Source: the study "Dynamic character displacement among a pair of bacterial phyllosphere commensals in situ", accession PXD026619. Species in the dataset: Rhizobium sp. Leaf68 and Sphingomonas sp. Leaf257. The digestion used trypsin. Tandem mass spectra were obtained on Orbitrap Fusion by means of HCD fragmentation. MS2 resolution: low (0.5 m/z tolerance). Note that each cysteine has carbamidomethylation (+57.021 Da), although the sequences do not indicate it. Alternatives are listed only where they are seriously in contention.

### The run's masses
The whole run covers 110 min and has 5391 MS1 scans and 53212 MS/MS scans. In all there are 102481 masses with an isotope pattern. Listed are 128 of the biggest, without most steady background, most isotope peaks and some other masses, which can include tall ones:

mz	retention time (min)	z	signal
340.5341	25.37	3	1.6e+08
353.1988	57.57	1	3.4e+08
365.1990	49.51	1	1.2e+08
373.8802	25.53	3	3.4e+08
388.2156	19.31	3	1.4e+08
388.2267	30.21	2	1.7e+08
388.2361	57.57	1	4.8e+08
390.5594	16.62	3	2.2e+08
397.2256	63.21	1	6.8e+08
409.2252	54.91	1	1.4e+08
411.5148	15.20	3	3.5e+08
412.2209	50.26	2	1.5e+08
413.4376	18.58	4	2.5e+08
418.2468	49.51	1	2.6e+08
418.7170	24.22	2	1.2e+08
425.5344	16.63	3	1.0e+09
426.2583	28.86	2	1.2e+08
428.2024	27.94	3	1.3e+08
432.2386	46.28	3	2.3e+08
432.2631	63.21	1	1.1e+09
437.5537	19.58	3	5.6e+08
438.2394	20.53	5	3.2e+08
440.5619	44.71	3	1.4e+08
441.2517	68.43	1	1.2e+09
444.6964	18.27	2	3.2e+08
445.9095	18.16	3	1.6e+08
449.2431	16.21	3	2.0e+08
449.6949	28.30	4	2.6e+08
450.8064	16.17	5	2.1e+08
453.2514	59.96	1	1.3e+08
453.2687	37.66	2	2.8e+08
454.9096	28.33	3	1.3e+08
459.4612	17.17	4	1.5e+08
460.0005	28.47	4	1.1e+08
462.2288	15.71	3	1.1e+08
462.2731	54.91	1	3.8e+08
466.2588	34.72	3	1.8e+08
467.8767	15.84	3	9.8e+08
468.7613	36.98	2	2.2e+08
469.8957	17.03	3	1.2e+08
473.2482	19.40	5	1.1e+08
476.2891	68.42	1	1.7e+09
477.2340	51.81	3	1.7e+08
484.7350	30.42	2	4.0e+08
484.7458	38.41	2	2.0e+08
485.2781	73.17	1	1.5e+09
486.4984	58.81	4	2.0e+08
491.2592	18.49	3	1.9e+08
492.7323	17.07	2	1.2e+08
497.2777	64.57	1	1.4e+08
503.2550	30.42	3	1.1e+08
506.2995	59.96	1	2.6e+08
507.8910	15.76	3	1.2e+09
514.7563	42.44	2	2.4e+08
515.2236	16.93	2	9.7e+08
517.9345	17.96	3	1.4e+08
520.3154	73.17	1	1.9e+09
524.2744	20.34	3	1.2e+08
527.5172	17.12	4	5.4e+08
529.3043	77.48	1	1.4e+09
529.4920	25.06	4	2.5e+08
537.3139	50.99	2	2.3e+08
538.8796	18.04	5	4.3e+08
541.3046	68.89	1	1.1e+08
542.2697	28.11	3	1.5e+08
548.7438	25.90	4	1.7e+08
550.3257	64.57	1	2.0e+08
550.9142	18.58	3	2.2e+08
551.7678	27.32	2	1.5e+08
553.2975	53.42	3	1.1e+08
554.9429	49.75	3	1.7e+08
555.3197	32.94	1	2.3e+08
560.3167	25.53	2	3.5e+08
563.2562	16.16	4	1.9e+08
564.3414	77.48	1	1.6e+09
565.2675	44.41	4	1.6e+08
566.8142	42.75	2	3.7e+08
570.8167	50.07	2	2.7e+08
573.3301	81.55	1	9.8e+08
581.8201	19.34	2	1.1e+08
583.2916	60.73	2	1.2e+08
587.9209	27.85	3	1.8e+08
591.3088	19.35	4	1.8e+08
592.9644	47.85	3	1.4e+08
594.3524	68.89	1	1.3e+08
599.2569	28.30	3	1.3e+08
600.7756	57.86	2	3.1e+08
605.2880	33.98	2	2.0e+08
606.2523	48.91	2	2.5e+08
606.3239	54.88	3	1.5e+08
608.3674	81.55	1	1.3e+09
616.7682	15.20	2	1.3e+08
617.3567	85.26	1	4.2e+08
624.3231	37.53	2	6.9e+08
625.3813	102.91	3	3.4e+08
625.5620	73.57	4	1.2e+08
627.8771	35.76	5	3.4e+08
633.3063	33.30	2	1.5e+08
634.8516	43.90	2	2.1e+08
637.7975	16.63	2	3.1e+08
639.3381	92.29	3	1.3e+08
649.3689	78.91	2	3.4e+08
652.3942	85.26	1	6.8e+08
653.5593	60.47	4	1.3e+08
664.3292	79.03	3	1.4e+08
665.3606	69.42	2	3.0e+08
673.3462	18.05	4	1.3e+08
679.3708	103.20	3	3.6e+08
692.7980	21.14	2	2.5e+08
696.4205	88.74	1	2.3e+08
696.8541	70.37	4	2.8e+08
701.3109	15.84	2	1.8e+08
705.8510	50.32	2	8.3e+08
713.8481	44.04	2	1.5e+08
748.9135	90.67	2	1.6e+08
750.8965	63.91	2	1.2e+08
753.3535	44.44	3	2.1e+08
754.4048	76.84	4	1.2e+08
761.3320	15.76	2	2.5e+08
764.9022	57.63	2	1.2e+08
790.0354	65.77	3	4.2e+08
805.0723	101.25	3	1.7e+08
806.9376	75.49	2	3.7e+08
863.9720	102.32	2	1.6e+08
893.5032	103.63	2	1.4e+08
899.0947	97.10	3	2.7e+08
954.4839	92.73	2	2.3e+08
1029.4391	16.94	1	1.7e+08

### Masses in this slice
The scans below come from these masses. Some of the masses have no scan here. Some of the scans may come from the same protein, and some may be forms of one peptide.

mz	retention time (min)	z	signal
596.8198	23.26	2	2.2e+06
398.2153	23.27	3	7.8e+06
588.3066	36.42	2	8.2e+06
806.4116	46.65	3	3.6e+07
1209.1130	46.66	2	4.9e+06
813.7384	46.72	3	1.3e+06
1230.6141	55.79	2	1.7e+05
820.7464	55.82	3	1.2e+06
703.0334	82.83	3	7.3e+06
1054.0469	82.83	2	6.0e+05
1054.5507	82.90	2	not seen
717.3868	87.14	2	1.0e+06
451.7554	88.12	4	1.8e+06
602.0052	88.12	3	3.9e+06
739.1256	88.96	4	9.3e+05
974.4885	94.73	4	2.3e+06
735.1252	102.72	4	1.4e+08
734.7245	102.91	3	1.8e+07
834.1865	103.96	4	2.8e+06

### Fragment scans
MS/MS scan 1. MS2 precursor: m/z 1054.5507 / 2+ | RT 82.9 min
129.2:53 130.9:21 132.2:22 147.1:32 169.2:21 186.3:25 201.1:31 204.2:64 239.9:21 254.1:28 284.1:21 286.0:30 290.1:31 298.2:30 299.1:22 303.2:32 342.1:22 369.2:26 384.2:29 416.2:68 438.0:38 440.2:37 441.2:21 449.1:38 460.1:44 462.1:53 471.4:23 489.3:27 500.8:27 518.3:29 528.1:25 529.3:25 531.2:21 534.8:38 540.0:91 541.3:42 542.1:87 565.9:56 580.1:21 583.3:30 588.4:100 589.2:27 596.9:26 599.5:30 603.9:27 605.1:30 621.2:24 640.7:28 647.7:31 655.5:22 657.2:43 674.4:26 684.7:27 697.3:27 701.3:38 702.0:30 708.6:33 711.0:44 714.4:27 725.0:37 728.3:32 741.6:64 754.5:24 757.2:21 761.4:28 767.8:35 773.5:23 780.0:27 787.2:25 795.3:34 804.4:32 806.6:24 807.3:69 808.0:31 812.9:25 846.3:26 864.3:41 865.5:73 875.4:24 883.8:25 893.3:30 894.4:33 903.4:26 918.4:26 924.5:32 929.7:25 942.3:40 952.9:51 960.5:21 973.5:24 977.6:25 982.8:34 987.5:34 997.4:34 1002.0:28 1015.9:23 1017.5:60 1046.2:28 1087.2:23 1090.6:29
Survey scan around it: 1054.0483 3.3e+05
Putative IDs:
1) SANCLKNDNIIYIGDLVGK selected as M+1 [0.99]
Fragment assignments: 147.1 -> y1; 204.2 -> y2; 303.2 -> y3; 416.2 -> y4; 489.3 -> y9(2+); 518.3 -> a5; 528.1 -> b5-18; 531.2 -> y5; 588.4 -> y6; 674.4 -> b6; 701.3 -> y7; 864.3 -> y8; 875.4 -> a8; 903.4 -> b8; 960.5 -> y9-17; 977.6 -> y9; 1017.5 -> b9; 1090.6 -> y10

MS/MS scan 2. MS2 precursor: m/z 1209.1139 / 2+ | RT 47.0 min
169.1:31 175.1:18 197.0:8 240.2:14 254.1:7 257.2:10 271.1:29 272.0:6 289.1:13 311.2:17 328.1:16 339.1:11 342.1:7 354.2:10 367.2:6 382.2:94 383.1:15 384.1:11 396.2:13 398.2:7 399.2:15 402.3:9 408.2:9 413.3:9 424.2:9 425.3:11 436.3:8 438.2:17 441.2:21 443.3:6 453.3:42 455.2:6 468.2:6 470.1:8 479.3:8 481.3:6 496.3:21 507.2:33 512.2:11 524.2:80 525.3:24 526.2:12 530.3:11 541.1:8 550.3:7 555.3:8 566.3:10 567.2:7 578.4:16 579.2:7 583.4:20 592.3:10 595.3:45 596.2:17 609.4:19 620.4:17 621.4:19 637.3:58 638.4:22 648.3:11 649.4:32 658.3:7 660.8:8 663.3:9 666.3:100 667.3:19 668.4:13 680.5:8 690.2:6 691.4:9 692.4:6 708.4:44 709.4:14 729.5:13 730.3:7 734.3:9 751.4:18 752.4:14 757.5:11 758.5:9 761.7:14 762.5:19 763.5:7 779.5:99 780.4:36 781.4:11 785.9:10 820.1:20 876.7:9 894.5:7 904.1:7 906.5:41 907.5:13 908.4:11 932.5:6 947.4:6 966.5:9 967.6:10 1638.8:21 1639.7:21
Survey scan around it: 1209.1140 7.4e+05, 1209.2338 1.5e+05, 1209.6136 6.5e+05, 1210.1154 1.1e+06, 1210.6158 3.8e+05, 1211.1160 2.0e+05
Putative IDs:
1) AAPVGQAAIPAAGGEPQSDAQQINR [0.99]
Fragment assignments: 175.1 -> y1; 240.2 -> b3; 271.1 -> y2-18; 289.1 -> y2; 311.2 -> a4; 339.1 -> b4; 396.2 -> b5; 402.3 -> y3; 496.3 -> a6; 507.2 -> b6-17; 512.2 -> y4-18; 524.2 -> b6; 525.3 -> b6 M+1; 530.3 -> y4; 595.3 -> b7; 596.2 -> b7 M+1; 648.3 -> b8-18; 649.4 -> b8-17; 658.3 -> y5; 666.3 -> b8; 667.3 -> b8 M+1; 729.5 -> y6; 730.3 -> y6 M+1; 751.4 -> a9; 762.5 -> b9-17 or y15-18(2+); 779.5 -> b9; 780.4 -> b9 M+1; 820.1 -> y16(2+); 1638.8 -> y16; 1639.7 -> y16 M+1

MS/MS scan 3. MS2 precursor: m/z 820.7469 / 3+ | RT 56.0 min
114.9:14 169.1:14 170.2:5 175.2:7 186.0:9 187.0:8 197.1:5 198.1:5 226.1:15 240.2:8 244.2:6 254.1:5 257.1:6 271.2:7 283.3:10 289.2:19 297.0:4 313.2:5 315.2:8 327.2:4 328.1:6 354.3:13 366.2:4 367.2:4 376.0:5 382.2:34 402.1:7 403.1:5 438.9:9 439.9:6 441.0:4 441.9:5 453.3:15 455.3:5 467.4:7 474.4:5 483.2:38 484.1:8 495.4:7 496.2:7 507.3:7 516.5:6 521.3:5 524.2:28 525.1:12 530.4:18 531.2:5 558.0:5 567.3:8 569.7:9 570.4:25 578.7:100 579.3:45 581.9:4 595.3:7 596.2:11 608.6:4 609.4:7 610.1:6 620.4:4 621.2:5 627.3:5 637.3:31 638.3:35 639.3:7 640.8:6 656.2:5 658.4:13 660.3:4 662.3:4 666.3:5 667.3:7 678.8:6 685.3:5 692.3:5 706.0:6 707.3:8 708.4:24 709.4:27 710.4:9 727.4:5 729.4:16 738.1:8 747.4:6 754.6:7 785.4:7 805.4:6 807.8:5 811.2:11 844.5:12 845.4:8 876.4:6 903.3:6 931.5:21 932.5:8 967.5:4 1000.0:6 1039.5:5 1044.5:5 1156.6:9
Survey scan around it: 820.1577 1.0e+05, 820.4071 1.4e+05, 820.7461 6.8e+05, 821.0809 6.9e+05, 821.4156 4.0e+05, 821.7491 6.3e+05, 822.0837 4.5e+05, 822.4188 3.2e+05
Compared with scan 2, the neutral mass is about 43.01 Da heavier. Recurring here: scan 2's y1, y2, y4, y5 and y6. Moved by the same mass: scan 2's b4 to 382.2, b6 to 567.3, b7 to 638.3, b8 to 709.4.
Putative IDs:
1) [Carbamyl]-AAPVGQAAIPAAGGEPQSDAQQINR [0.90]
Fragment assignments: 114.9 -> b1; 169.1 -> b2-17; 175.2 -> y1; 186.0 -> b2; 271.2 -> y2-18; 289.2 -> y2; 382.2 -> b4; 530.4 -> y4; 531.2 -> y4 M+1; 567.3 -> b6; 578.7 -> y10(2+); 638.3 -> b7; 639.3 -> b7 M+1; 658.4 -> y5; 709.4 -> b8; 710.4 -> b8 M+1; 729.4 -> y6; 844.5 -> y7; 845.4 -> y7 M+1; 876.4 -> y17(2+); 931.5 -> y8; 932.5 -> y8 M+1; 1156.6 -> y10

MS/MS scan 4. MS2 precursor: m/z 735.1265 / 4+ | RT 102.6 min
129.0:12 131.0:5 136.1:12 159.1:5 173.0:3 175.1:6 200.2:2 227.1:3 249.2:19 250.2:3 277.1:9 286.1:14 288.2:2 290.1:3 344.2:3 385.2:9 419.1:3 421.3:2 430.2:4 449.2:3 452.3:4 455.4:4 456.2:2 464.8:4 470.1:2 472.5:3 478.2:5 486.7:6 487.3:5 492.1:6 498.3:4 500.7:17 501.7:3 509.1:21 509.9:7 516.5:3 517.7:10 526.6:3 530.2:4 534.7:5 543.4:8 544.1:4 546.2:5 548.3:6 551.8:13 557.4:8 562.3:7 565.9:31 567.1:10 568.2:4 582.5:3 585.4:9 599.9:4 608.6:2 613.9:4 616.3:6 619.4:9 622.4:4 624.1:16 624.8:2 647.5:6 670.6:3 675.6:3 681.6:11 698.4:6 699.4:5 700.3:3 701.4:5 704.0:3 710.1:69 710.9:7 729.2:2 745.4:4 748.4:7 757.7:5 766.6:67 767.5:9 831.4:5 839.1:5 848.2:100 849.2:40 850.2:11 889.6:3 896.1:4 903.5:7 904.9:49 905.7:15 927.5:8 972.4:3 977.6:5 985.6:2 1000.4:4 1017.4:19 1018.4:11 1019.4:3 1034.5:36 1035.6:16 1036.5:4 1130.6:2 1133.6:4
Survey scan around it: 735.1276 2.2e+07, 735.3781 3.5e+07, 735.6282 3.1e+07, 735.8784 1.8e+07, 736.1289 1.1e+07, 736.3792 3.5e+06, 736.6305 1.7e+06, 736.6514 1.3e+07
Putative IDs:
1) SANCLKNDNIIYIGDLVGKTEAEMLR [0.99]
Fragment assignments: 136.1 -> immonium Y; 159.1 -> b2; 175.1 -> y1; 288.2 -> y2; 419.1 -> y3; 509.1 -> b9(2+); 517.7 -> y9(2+); 530.2 -> y4-18; 546.2 -> b5; 548.3 -> y4; 565.9 -> b10(2+) or y15(3+); 567.1 -> y10(2+); 619.4 -> y5; 624.1 -> y11(2+); 681.6 -> y12(2+); 710.1 -> y13(2+); 748.4 -> y6; 766.6 -> y14(2+); 848.2 -> y15(2+); 904.9 -> y16(2+); 927.5 -> y24(3+); 977.6 -> y8; 1017.4 -> b9; 1018.4 -> b9 M+1; 1034.5 -> y9; 1035.6 -> y9 M+1; 1130.6 -> b10; 1133.6 -> y10

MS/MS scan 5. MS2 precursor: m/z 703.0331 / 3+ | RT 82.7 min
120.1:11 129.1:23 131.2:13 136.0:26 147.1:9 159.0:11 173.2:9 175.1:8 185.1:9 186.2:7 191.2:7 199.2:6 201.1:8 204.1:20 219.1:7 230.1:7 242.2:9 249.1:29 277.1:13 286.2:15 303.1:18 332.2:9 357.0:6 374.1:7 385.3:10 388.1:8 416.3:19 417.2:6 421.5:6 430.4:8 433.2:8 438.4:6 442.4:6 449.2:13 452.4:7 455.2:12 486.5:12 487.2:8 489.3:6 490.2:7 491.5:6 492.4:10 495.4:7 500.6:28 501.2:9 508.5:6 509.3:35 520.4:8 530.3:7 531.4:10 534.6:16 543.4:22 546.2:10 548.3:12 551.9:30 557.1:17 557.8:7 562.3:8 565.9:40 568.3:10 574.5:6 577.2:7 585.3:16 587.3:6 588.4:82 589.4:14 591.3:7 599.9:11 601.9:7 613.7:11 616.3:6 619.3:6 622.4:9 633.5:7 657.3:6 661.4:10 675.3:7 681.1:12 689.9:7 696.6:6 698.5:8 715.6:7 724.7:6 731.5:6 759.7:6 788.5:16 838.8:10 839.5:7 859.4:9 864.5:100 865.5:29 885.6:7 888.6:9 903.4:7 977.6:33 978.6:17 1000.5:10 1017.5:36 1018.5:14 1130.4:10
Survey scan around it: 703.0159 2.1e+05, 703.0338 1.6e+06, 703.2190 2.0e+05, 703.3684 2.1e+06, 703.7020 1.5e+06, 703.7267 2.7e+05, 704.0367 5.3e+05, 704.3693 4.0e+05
Relative to scan 4, this peptide measures about 830.40 Da lighter. Recurring here: that scan's b2, b5, b9, b9(2+) and b10. Shifted by that mass, divided by the ion's charge: that scan's y8 to 147.1 (y1 here), y9 to 204.1 (y2 here), y10 to 303.1 (y3 here), y16(2+) to 489.3 (y9(2+) here).
Putative IDs:
1) SANCLKNDNIIYIGDLVGK [0.99]
Fragment assignments: 131.2 -> a2; 136.0 -> immonium Y; 147.1 -> y1; 159.0 -> b2; 204.1 -> y2; 286.2 -> y3-17; 303.1 -> y3; 416.3 -> y4; 417.2 -> y4 M+1; 433.2 -> b4; 452.4 -> b8(2+); 489.3 -> y9(2+); 509.3 -> b9(2+); 531.4 -> y5; 546.2 -> b5; 565.9 -> b10(2+); 588.4 -> y6; 589.4 -> y6 M+1; 622.4 -> b11(2+); 657.3 -> b6-17; 864.5 -> y8; 865.5 -> y8 M+1; 903.4 -> b8; 977.6 -> y9; 978.6 -> y9 M+1; 1017.5 -> b9; 1018.5 -> b9 M+1; 1130.4 -> b10

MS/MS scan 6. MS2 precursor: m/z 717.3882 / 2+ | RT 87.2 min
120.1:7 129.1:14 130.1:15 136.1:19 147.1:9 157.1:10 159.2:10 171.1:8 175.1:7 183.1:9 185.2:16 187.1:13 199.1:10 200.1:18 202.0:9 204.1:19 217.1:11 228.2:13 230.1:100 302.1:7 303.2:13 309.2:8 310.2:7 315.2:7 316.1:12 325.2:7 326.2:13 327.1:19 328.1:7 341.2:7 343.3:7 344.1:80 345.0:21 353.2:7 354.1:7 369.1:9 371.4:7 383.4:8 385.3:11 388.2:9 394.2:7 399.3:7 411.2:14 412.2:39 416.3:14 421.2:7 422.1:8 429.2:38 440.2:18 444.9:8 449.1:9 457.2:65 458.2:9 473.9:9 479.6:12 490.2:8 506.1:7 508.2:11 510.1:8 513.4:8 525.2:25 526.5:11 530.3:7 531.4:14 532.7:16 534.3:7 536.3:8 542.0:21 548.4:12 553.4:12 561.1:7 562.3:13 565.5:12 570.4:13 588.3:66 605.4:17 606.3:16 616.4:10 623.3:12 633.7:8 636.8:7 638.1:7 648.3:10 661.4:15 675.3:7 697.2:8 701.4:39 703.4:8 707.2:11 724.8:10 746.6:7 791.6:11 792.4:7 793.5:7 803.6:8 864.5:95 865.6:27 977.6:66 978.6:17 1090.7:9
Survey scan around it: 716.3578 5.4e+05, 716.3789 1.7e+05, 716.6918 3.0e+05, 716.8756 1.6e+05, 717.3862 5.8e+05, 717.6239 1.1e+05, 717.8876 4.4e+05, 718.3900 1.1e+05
Relative to scan 5, the neutral mass is about 673.32 Da lighter. Shared peaks include scan 5's y1, y2, y3, y4, y5, y6, y8 and y9. Shifted by that mass: scan 5's b8 to 230.1 (b2 here), b9 to 344.1 (b3 here), b10 to 457.2 (b4 here).
Putative IDs:
1) NDNIIYIGDLVGK [0.99]
Fragment assignments: 129.1 -> y1-18; 130.1 -> y1-17; 136.1 -> immonium Y; 147.1 -> y1; 187.1 -> y2-17; 202.0 -> a2; 204.1 -> y2; 230.1 -> b2; 303.2 -> y3; 316.1 -> a3; 326.2 -> b3-18; 327.1 -> b3-17; 344.1 -> b3; 399.3 -> y4-17; 416.3 -> y4; 429.2 -> a4; 440.2 -> b4-17; 457.2 -> b4; 458.2 -> b4 M+1; 513.4 -> y5-18; 531.4 -> y5; 553.4 -> b5-17; 570.4 -> b5 or y6-18; 588.3 -> y6; 701.4 -> y7; 864.5 -> y8; 865.6 -> y8 M+1; 977.6 -> y9; 978.6 -> y9 M+1; 1090.7 -> y10

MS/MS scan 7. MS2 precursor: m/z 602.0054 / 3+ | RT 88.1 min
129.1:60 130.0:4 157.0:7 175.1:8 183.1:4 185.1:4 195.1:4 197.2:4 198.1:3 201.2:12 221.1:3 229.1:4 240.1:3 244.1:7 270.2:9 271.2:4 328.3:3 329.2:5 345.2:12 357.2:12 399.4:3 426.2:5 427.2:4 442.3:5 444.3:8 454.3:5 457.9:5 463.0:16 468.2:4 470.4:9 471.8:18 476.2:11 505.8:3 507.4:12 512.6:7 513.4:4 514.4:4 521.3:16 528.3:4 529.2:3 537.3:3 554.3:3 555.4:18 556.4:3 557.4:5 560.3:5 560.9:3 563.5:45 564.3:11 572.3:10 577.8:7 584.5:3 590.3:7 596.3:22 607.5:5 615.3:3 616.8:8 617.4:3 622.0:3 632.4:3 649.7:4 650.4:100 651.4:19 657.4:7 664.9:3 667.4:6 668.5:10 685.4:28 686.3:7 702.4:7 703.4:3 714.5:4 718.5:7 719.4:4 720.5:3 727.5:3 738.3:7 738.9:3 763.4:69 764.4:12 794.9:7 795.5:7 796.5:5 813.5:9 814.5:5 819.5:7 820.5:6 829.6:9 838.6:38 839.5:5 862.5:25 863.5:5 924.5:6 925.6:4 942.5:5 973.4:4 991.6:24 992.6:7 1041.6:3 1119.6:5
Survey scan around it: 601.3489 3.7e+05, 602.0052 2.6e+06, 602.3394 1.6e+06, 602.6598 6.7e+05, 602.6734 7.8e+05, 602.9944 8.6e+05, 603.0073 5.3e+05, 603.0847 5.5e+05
Putative IDs:
1) KSLNEIKEVLSSMGLR [0.99]
Fragment assignments: 175.1 -> y1; 270.2 -> y2-18; 328.3 -> y3-17; 329.2 -> b3; 345.2 -> y3; 463.0 -> b8-18(2+); 471.8 -> b8(2+); 476.2 -> y4; 521.3 -> b9(2+); 554.3 -> b5-18; 563.5 -> y5; 564.3 -> y5 M+1; 572.3 -> b5; 596.3 -> precursor-18(3+); 616.8 -> y11(2+); 632.4 -> y6-18; 650.4 -> y6; 651.4 -> y6 M+1; 664.9 -> b12(2+); 667.4 -> b6-18; 668.5 -> b6-17; 685.4 -> b6; 686.3 -> b6 M+1; 763.4 -> y7; 764.4 -> y7 M+1; 813.5 -> b7; 814.5 -> b7 M+1; 829.6 -> y15-18(2+); 838.6 -> y15(2+); 862.5 -> y8; 863.5 -> y8 M+1; 924.5 -> b8-18; 925.6 -> b8-18 M+1; 942.5 -> b8; 991.6 -> y9; 992.6 -> y9 M+1; 1041.6 -> b9; 1119.6 -> y10

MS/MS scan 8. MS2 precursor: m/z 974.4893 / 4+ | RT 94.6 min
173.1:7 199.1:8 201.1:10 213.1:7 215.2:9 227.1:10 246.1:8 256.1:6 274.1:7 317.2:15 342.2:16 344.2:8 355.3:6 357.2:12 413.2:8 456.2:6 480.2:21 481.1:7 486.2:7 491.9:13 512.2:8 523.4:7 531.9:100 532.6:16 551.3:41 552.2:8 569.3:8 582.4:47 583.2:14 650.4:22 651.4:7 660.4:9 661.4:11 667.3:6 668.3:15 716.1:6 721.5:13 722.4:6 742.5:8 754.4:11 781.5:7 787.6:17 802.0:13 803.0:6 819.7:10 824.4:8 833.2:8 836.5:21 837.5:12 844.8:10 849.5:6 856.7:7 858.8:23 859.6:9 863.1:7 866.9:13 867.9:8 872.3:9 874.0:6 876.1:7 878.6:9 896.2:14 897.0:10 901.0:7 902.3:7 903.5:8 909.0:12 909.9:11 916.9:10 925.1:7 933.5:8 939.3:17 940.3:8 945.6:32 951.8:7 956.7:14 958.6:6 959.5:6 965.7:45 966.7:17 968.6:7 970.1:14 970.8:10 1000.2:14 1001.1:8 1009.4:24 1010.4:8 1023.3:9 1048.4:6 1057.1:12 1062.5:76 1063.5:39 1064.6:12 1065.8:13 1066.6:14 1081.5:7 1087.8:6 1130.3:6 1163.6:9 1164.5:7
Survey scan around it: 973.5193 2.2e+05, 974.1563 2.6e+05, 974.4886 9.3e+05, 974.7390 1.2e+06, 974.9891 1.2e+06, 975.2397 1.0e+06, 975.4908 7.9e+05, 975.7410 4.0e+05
Putative IDs:
1) VDPTRVGQDLDYDKLTLSVE[Methyl]TDGTVTPEDAVAYAAR [0.40]
2) VDPTRVGQDLDYDKLTLSVETD[Methyl]GTVTPEDAVAYAAR [0.35]
Positional isomers that this scan does not fully resolve.
Fragment assignments under the best match: 215.2 -> b2; 246.1 -> y2; 317.2 -> y3; 413.2 -> b4; 480.2 -> y4; 481.1 -> y4 M+1; 531.9 -> y10(2+); 551.3 -> y5; 552.2 -> y5 M+1; 569.3 -> b5; 582.4 -> y11(2+); 650.4 -> y6; 668.3 -> b6; 721.5 -> y7; 722.4 -> y7 M+1; 836.5 -> y8; 837.5 -> y8 M+1; 909.0 -> b16(2+); 945.6 -> b26(3+); 965.7 -> b17(2+); 968.6 -> b9; 970.1 -> precursor-18(4+); 1000.2 -> b18-18(2+); 1062.5 -> y10; 1063.5 -> y10 M+1; 1130.3 -> b20(2+); 1163.6 -> y11; 1164.5 -> y11 M+1

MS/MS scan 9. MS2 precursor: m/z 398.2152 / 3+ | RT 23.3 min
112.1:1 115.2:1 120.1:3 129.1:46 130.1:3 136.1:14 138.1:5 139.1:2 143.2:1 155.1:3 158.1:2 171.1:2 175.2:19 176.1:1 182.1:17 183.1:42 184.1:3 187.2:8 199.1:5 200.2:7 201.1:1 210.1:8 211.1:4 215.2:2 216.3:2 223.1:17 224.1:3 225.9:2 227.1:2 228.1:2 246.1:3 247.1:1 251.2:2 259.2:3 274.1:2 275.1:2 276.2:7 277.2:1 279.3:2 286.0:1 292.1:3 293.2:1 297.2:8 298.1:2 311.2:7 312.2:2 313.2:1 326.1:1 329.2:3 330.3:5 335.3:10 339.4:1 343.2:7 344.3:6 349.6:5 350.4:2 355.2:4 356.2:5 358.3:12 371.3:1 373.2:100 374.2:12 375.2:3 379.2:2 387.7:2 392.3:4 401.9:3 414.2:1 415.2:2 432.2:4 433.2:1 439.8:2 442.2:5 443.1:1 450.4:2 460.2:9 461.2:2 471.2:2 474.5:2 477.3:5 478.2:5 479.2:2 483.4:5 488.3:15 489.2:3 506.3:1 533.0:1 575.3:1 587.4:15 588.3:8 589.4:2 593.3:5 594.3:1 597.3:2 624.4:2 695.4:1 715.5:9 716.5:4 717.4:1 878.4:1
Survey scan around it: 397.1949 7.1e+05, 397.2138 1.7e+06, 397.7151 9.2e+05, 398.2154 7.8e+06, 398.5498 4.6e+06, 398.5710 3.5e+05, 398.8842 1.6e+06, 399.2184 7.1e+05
Putative IDs:
1) QVSYKVDPTR [0.99]
Fragment assignments: 136.1 -> immonium Y; 175.2 -> y1; 200.2 -> a2; 210.1 -> b2-18; 259.2 -> y2-17; 276.2 -> y2; 297.2 -> b3-18; 355.2 -> y3-18; 358.3 -> y6(2+); 373.2 -> y3; 374.2 -> y3 M+1; 439.8 -> y7(2+); 460.2 -> b4-18; 461.2 -> b4-18 M+1; 483.4 -> y8(2+); 488.3 -> y4; 489.2 -> y4 M+1; 587.4 -> y5; 715.5 -> y6; 716.5 -> y6 M+1

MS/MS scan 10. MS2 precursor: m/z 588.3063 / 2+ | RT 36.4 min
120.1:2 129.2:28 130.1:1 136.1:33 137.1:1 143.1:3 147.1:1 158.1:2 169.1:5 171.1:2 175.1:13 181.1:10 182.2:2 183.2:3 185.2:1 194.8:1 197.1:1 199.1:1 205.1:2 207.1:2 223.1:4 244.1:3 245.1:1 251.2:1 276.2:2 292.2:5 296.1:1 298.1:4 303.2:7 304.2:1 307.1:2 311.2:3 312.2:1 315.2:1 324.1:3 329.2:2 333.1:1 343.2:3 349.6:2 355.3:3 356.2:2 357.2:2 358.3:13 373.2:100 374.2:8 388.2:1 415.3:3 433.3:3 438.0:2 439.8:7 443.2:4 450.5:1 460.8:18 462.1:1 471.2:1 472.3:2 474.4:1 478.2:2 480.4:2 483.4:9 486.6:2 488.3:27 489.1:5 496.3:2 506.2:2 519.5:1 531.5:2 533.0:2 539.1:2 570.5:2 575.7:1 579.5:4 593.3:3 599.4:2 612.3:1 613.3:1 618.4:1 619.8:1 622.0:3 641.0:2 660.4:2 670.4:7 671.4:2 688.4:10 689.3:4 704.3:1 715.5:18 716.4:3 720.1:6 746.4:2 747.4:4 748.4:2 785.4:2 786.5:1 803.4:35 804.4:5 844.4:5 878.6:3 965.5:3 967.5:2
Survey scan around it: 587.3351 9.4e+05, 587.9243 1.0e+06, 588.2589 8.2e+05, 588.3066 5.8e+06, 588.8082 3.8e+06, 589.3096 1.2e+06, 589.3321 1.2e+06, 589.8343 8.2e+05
Against scan 9, the neutral mass is about 17.03 Da lighter. Shared peaks include scan 9's y1, y2, y3, y4, y6, y6(2+), y7(2+) and y8(2+).
Putative IDs:
1) [Gln->pyro-Glu]-QVSYKVDPTR [0.99]
Fragment assignments: 136.1 -> immonium Y; 175.1 -> y1; 183.2 -> a2; 276.2 -> y2; 298.1 -> b3; 355.3 -> y3-18; 358.3 -> y6(2+); 373.2 -> y3; 374.2 -> y3 M+1; 433.3 -> a4; 439.8 -> y7(2+); 443.2 -> b4-18; 483.4 -> y8(2+); 488.3 -> y4; 489.1 -> y4 M+1; 670.4 -> b6-18; 688.4 -> b6; 689.3 -> b6 M+1; 715.5 -> y6; 716.4 -> y6 M+1; 785.4 -> b7-18; 803.4 -> b7; 804.4 -> b7 M+1; 878.6 -> y7; 965.5 -> y8

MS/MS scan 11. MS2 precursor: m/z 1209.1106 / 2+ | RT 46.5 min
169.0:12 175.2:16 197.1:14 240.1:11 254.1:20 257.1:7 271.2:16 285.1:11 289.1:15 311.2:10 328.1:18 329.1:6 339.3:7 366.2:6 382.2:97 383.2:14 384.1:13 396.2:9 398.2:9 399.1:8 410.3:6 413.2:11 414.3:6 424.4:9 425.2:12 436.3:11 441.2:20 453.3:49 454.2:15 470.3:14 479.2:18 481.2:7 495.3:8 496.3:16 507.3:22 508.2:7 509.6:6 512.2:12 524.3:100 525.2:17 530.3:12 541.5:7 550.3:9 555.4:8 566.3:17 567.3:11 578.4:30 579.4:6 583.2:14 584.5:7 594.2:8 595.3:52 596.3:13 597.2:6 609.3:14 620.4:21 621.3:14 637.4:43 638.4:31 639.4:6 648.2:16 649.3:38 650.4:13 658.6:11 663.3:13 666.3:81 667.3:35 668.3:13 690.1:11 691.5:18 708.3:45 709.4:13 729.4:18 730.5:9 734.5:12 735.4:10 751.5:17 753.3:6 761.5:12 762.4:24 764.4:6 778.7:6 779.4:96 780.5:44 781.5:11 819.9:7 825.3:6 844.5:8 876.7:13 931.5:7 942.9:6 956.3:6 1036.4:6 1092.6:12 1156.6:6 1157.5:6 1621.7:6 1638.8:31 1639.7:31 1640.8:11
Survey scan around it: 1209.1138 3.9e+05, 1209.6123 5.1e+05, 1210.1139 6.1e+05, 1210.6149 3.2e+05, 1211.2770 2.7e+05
Same precursor as scan 2 and at about the same time. Recurring here: that scan's b8, b9, y1, y2, y4, y6, y16 and y16(2+).
Putative IDs:
1) AAPVGQAAIPAAGGEPQSDAQQINR [0.99]
Fragment assignments: 175.2 -> y1; 240.1 -> b3; 271.2 -> y2-18; 289.1 -> y2; 311.2 -> a4; 339.3 -> b4; 396.2 -> b5; 496.3 -> a6; 507.3 -> b6-17; 508.2 -> b6-17 M+1; 524.3 -> b6; 525.2 -> b6 M+1; 530.3 -> y4; 578.4 -> b7-17; 579.4 -> b7-17 M+1; 595.3 -> b7; 596.3 -> b7 M+1; 649.3 -> b8-17; 650.4 -> b8-17 M+1; 666.3 -> b8; 667.3 -> b8 M+1; 691.5 -> y13-18(2+); 729.4 -> y6; 730.5 -> y6 M+1; 751.5 -> a9; 761.5 -> b9-18; 762.4 -> b9-17; 779.4 -> b9; 780.5 -> b9 M+1; 819.9 -> y16(2+); 844.5 -> y7; 931.5 -> y8; 1156.6 -> y10; 1621.7 -> y16-17; 1638.8 -> y16; 1639.7 -> y16 M+1

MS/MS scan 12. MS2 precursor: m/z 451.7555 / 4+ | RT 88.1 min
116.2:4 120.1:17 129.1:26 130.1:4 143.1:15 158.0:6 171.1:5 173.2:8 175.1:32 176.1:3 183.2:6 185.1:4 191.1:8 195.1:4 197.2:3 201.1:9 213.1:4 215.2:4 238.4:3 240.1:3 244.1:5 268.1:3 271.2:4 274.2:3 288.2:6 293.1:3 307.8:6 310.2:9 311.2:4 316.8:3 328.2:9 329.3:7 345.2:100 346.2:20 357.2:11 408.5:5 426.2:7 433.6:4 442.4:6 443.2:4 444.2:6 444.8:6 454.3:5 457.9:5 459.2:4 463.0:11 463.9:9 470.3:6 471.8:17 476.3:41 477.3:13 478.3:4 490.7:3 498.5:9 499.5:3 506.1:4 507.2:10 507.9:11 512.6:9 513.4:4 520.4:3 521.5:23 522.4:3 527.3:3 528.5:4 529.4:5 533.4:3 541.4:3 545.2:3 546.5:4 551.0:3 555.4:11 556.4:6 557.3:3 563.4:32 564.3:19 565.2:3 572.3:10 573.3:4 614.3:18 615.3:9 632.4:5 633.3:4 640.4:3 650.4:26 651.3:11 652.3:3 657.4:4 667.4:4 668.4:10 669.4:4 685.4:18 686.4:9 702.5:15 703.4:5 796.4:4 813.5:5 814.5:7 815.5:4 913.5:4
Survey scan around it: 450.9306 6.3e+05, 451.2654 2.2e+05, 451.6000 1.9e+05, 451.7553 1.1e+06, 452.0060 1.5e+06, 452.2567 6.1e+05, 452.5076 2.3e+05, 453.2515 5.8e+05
The same neutral mass as scan 7, at another charge and at about the same time. Shared peaks include scan 7's b7, b8(2+), b9(2+), y1, y3, y4, y5 and y6.
Putative IDs:
1) KSLNEIKEVLSSMGLR [0.99]
Fragment assignments: 175.1 -> y1; 288.2 -> y2; 328.2 -> y3-17; 345.2 -> y3; 426.2 -> b4-17; 463.0 -> b8-18(2+); 471.8 -> b8(2+); 476.3 -> y4; 477.3 -> y4 M+1; 521.5 -> b9(2+); 555.4 -> b5-17; 563.4 -> y5; 572.3 -> b5; 573.3 -> b5 M+1; 650.4 -> y6; 651.3 -> y6 M+1; 668.4 -> b6-17; 669.4 -> b6-17 M+1; 685.4 -> b6; 686.4 -> b6 M+1; 813.5 -> b7

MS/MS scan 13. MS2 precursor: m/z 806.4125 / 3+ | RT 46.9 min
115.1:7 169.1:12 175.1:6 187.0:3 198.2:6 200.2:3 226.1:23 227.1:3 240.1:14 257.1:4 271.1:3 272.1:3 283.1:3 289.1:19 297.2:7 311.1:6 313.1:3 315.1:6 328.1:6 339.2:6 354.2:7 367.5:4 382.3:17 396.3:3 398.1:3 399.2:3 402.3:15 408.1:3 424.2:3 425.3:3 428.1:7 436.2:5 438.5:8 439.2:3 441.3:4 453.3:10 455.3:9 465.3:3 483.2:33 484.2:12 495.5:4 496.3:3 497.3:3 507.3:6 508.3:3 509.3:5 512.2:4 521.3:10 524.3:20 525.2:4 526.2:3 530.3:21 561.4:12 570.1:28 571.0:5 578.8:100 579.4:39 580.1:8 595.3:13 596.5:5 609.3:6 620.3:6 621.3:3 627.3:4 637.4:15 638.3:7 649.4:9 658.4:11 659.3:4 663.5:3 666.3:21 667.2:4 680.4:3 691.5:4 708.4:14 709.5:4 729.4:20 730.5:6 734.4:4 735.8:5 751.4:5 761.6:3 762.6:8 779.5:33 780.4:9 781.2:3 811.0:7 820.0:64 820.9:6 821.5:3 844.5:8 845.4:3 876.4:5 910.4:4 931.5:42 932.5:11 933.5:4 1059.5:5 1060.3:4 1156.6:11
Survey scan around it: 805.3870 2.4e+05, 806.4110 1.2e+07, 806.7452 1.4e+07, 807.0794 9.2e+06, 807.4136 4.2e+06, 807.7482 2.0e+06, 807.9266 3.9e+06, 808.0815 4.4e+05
Same neutral mass as scan 2, at another charge and at about the same time. Shared peaks include scan 2's b9, y1, y2, y3, y4, y5, y6 and y16(2+).
Putative IDs:
1) AAPVGQAAIPAAGGEPQSDAQQINR [0.99]
Fragment assignments: 115.1 -> a2; 175.1 -> y1; 240.1 -> b3; 289.1 -> y2; 339.2 -> b4; 396.3 -> b5; 402.3 -> y3; 507.3 -> b6-17; 524.3 -> b6; 525.2 -> b6 M+1; 530.3 -> y4; 578.8 -> y10(2+); 595.3 -> b7; 596.5 -> b7 M+1; 649.4 -> b8-17; 658.4 -> y5; 659.3 -> y5 M+1; 666.3 -> b8; 667.2 -> b8 M+1; 729.4 -> y6; 730.5 -> y6 M+1; 779.5 -> b9; 780.4 -> b9 M+1; 820.0 -> y16(2+); 844.5 -> y7; 845.4 -> y7 M+1; 931.5 -> y8; 932.5 -> y8 M+1; 1059.5 -> y9; 1060.3 -> y9 M+1; 1156.6 -> y10

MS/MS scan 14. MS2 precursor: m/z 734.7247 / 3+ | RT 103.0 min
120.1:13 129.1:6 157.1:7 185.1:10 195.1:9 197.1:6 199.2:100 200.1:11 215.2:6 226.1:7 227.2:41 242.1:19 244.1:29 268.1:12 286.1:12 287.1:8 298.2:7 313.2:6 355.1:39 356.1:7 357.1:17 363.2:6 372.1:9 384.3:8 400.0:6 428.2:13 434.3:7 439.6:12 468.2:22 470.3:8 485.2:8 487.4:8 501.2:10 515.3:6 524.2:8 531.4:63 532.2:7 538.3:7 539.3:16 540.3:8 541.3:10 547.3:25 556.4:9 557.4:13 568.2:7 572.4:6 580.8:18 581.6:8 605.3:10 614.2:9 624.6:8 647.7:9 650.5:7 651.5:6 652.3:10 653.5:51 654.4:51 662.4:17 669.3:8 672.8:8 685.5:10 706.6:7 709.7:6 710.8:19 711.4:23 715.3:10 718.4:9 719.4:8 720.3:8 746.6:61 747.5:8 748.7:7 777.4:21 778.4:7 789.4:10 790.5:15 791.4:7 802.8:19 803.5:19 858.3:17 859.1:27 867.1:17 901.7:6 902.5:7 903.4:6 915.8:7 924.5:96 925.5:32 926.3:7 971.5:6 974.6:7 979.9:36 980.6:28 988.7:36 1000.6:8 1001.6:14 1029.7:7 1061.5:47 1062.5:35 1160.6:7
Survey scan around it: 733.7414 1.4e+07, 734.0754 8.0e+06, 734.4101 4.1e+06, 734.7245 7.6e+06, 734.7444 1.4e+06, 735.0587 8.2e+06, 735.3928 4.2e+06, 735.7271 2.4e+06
Putative IDs:
1) ILQDQLALFVHFDDSALTR [0.50]
2) ILQDQLALFVHFDDSAITR [0.50]
Mass alone cannot separate the I and L versions.
Fragment assignments under the best match: 120.1 -> immonium F; 157.1 -> y1-18; 195.1 -> y3(2+); 199.2 -> a2; 227.2 -> b2; 470.3 -> b4; 531.4 -> y9(2+); 547.3 -> y5; 580.8 -> y10(2+); 662.4 -> y6; 710.8 -> y12(2+); 711.4 -> b6; 746.6 -> y13(2+); 777.4 -> y7; 778.4 -> y7 M+1; 867.1 -> y15(2+); 924.5 -> y8 or y16(2+); 988.7 -> y17(2+); 1061.5 -> y9; 1062.5 -> y9 M+1; 1160.6 -> y10

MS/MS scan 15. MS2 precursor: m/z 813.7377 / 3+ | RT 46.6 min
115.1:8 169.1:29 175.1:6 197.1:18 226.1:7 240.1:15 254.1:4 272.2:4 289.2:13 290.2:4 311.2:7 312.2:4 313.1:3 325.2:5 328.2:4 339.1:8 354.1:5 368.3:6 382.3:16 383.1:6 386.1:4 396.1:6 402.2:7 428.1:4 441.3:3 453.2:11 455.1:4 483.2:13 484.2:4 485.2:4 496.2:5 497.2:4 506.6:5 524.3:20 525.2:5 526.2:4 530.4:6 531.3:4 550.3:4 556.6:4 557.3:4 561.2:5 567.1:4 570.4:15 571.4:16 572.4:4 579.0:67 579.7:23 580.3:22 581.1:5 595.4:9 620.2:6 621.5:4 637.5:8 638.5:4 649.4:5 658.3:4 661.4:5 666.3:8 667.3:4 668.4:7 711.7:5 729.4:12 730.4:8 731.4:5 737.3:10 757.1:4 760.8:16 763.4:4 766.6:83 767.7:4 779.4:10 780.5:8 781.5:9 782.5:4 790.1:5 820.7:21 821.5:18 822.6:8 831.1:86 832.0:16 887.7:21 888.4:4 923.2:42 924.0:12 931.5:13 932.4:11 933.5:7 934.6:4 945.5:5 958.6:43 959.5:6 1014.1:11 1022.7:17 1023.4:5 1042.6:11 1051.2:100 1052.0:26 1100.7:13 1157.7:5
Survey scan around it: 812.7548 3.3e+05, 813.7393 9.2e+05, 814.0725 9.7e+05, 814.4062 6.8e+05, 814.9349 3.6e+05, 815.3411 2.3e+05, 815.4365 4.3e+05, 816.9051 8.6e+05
Relative to scan 13, this peptide measures about 21.98 Da heavier. The peaks in common include scan 13's b9, y1, y2, y3, y5, y6, y8 and y10(2+). Moved by the same mass, divided by the ion's charge: scan 13's y16(2+) to 831.1.
Putative IDs:
1) AAPVGQAAIPAAGGEPQSDAQQINR + a sodium ion in place of a proton (+21.982 Da) (site open) [0.90]
Fragment assignments: 115.1 -> a2; 175.1 -> y1; 240.1 -> b3; 272.2 -> y2-17; 289.2 -> y2; 339.1 -> b4; 396.1 -> b5; 402.2 -> y3; 524.3 -> b6; 525.2 -> b6 M+1; 579.0 -> y10(2+); 595.4 -> b7; 658.3 -> y5; 666.3 -> b8; 667.3 -> b8 M+1; 729.4 -> y6; 779.4 -> b9; 831.1 -> y16(2+); 887.7 -> y17(2+); 923.2 -> y18(2+); 931.5 -> y8; 958.6 -> y19(2+); 1022.7 -> y20(2+); 1051.2 -> y21(2+); 1100.7 -> y22(2+)

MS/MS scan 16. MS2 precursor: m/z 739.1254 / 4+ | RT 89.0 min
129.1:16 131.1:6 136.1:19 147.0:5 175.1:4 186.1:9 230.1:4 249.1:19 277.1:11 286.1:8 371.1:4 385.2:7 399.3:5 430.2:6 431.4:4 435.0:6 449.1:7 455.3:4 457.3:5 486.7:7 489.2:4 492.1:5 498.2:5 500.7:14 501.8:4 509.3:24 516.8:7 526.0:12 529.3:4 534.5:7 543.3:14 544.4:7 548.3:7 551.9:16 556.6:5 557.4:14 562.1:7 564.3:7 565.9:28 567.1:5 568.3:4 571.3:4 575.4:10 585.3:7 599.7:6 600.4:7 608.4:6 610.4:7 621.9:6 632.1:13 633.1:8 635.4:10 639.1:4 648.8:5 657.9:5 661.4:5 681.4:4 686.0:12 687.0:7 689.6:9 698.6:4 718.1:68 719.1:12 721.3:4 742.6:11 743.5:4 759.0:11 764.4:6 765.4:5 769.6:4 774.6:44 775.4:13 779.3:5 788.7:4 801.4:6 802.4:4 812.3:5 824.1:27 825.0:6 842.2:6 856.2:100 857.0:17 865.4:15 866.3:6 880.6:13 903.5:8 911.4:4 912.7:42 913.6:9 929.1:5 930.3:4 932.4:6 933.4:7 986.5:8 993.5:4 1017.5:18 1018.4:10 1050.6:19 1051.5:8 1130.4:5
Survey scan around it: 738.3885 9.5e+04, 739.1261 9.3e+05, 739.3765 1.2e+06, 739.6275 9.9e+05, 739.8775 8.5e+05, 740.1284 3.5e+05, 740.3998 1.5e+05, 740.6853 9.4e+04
Against scan 4, this peptide measures about 16.00 Da heavier. Shared peaks include that scan's b9, b9(2+), b10 and y1. Moved by the same mass: that scan's y4 to 564.3, y5 to 635.4, y6 to 764.4, y8 to 993.5, y9 to 1050.6.
Putative IDs:
1) SANCLKNDNIIYIGDLVGKTEAEM[Oxidation]LR [0.99]
Fragment assignments: 131.1 -> a2; 136.1 -> immonium Y; 175.1 -> y1; 509.3 -> b9(2+); 526.0 -> y9(2+); 529.3 -> b5-17; 564.3 -> y4; 565.9 -> b10(2+); 575.4 -> y10(2+); 632.1 -> y11(2+); 635.4 -> y5; 689.6 -> y12(2+); 718.1 -> y13(2+); 764.4 -> y6; 774.6 -> y14(2+); 856.2 -> y15(2+); 865.4 -> y7; 866.3 -> y7 M+1; 912.7 -> y16(2+); 993.5 -> y8; 1017.5 -> b9; 1018.4 -> b9 M+1; 1050.6 -> y9; 1051.5 -> y9 M+1; 1130.4 -> b10

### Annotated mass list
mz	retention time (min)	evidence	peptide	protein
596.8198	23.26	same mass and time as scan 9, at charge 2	QVSYKVDPTR	rpoA
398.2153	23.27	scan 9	QVSYKVDPTR	rpoA
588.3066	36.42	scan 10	[Gln->pyro-Glu]-QVSYKVDPTR	rpoA
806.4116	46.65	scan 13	AAPVGQAAIPAAGGEPQSDAQQINR	rpoA
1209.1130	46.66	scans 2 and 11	AAPVGQAAIPAAGGEPQSDAQQINR	rpoA
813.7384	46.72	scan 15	AAPVGQAAIPAAGGEPQSDAQQINR with a sodium ion in place of a proton (+21.982 Da) (unlocalised)	rpoA
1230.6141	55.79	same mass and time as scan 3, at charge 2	[Carbamyl]-AAPVGQAAIPAAGGEPQSDAQQINR	rpoA
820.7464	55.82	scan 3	[Carbamyl]-AAPVGQAAIPAAGGEPQSDAQQINR	rpoA
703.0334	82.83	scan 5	SANCLKNDNIIYIGDLVGK	rpoA
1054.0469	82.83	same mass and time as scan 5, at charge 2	SANCLKNDNIIYIGDLVGK	rpoA
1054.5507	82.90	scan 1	SANCLKNDNIIYIGDLVGK selected as M+1	rpoA
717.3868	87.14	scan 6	NDNIIYIGDLVGK	rpoA
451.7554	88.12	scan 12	KSLNEIKEVLSSMGLR	rpoA
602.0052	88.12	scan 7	KSLNEIKEVLSSMGLR	rpoA
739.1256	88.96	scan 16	SANCLKNDNIIYIGDLVGKTEAEM[Oxidation]LR	rpoA
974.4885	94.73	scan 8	VDPTRVGQDLDYDKLTLSVE[Methyl]TDGTVTPEDAVAYAAR (only a guess)	rpoA, if the peptide is right
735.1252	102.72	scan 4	SANCLKNDNIIYIGDLVGKTEAEMLR	rpoA
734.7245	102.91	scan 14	ILQDQLALFVHFDDSALTR (I or L uncertain)	rpoA
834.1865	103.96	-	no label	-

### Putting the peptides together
- Scans 1, 2, 3, 4, 5, 6, 7, 9, 10, 11, 12, 13, 14, 15 and 16: 7 peptides of DNA-directed RNA polymerase subunit alpha (rpoA, A0ABU5LQ60, Sphingomonas sanguinis). These scans cover residues 182-191, 223-266, 281-306 and 313-328 of its 354 residues. Scan 8 may belong here too.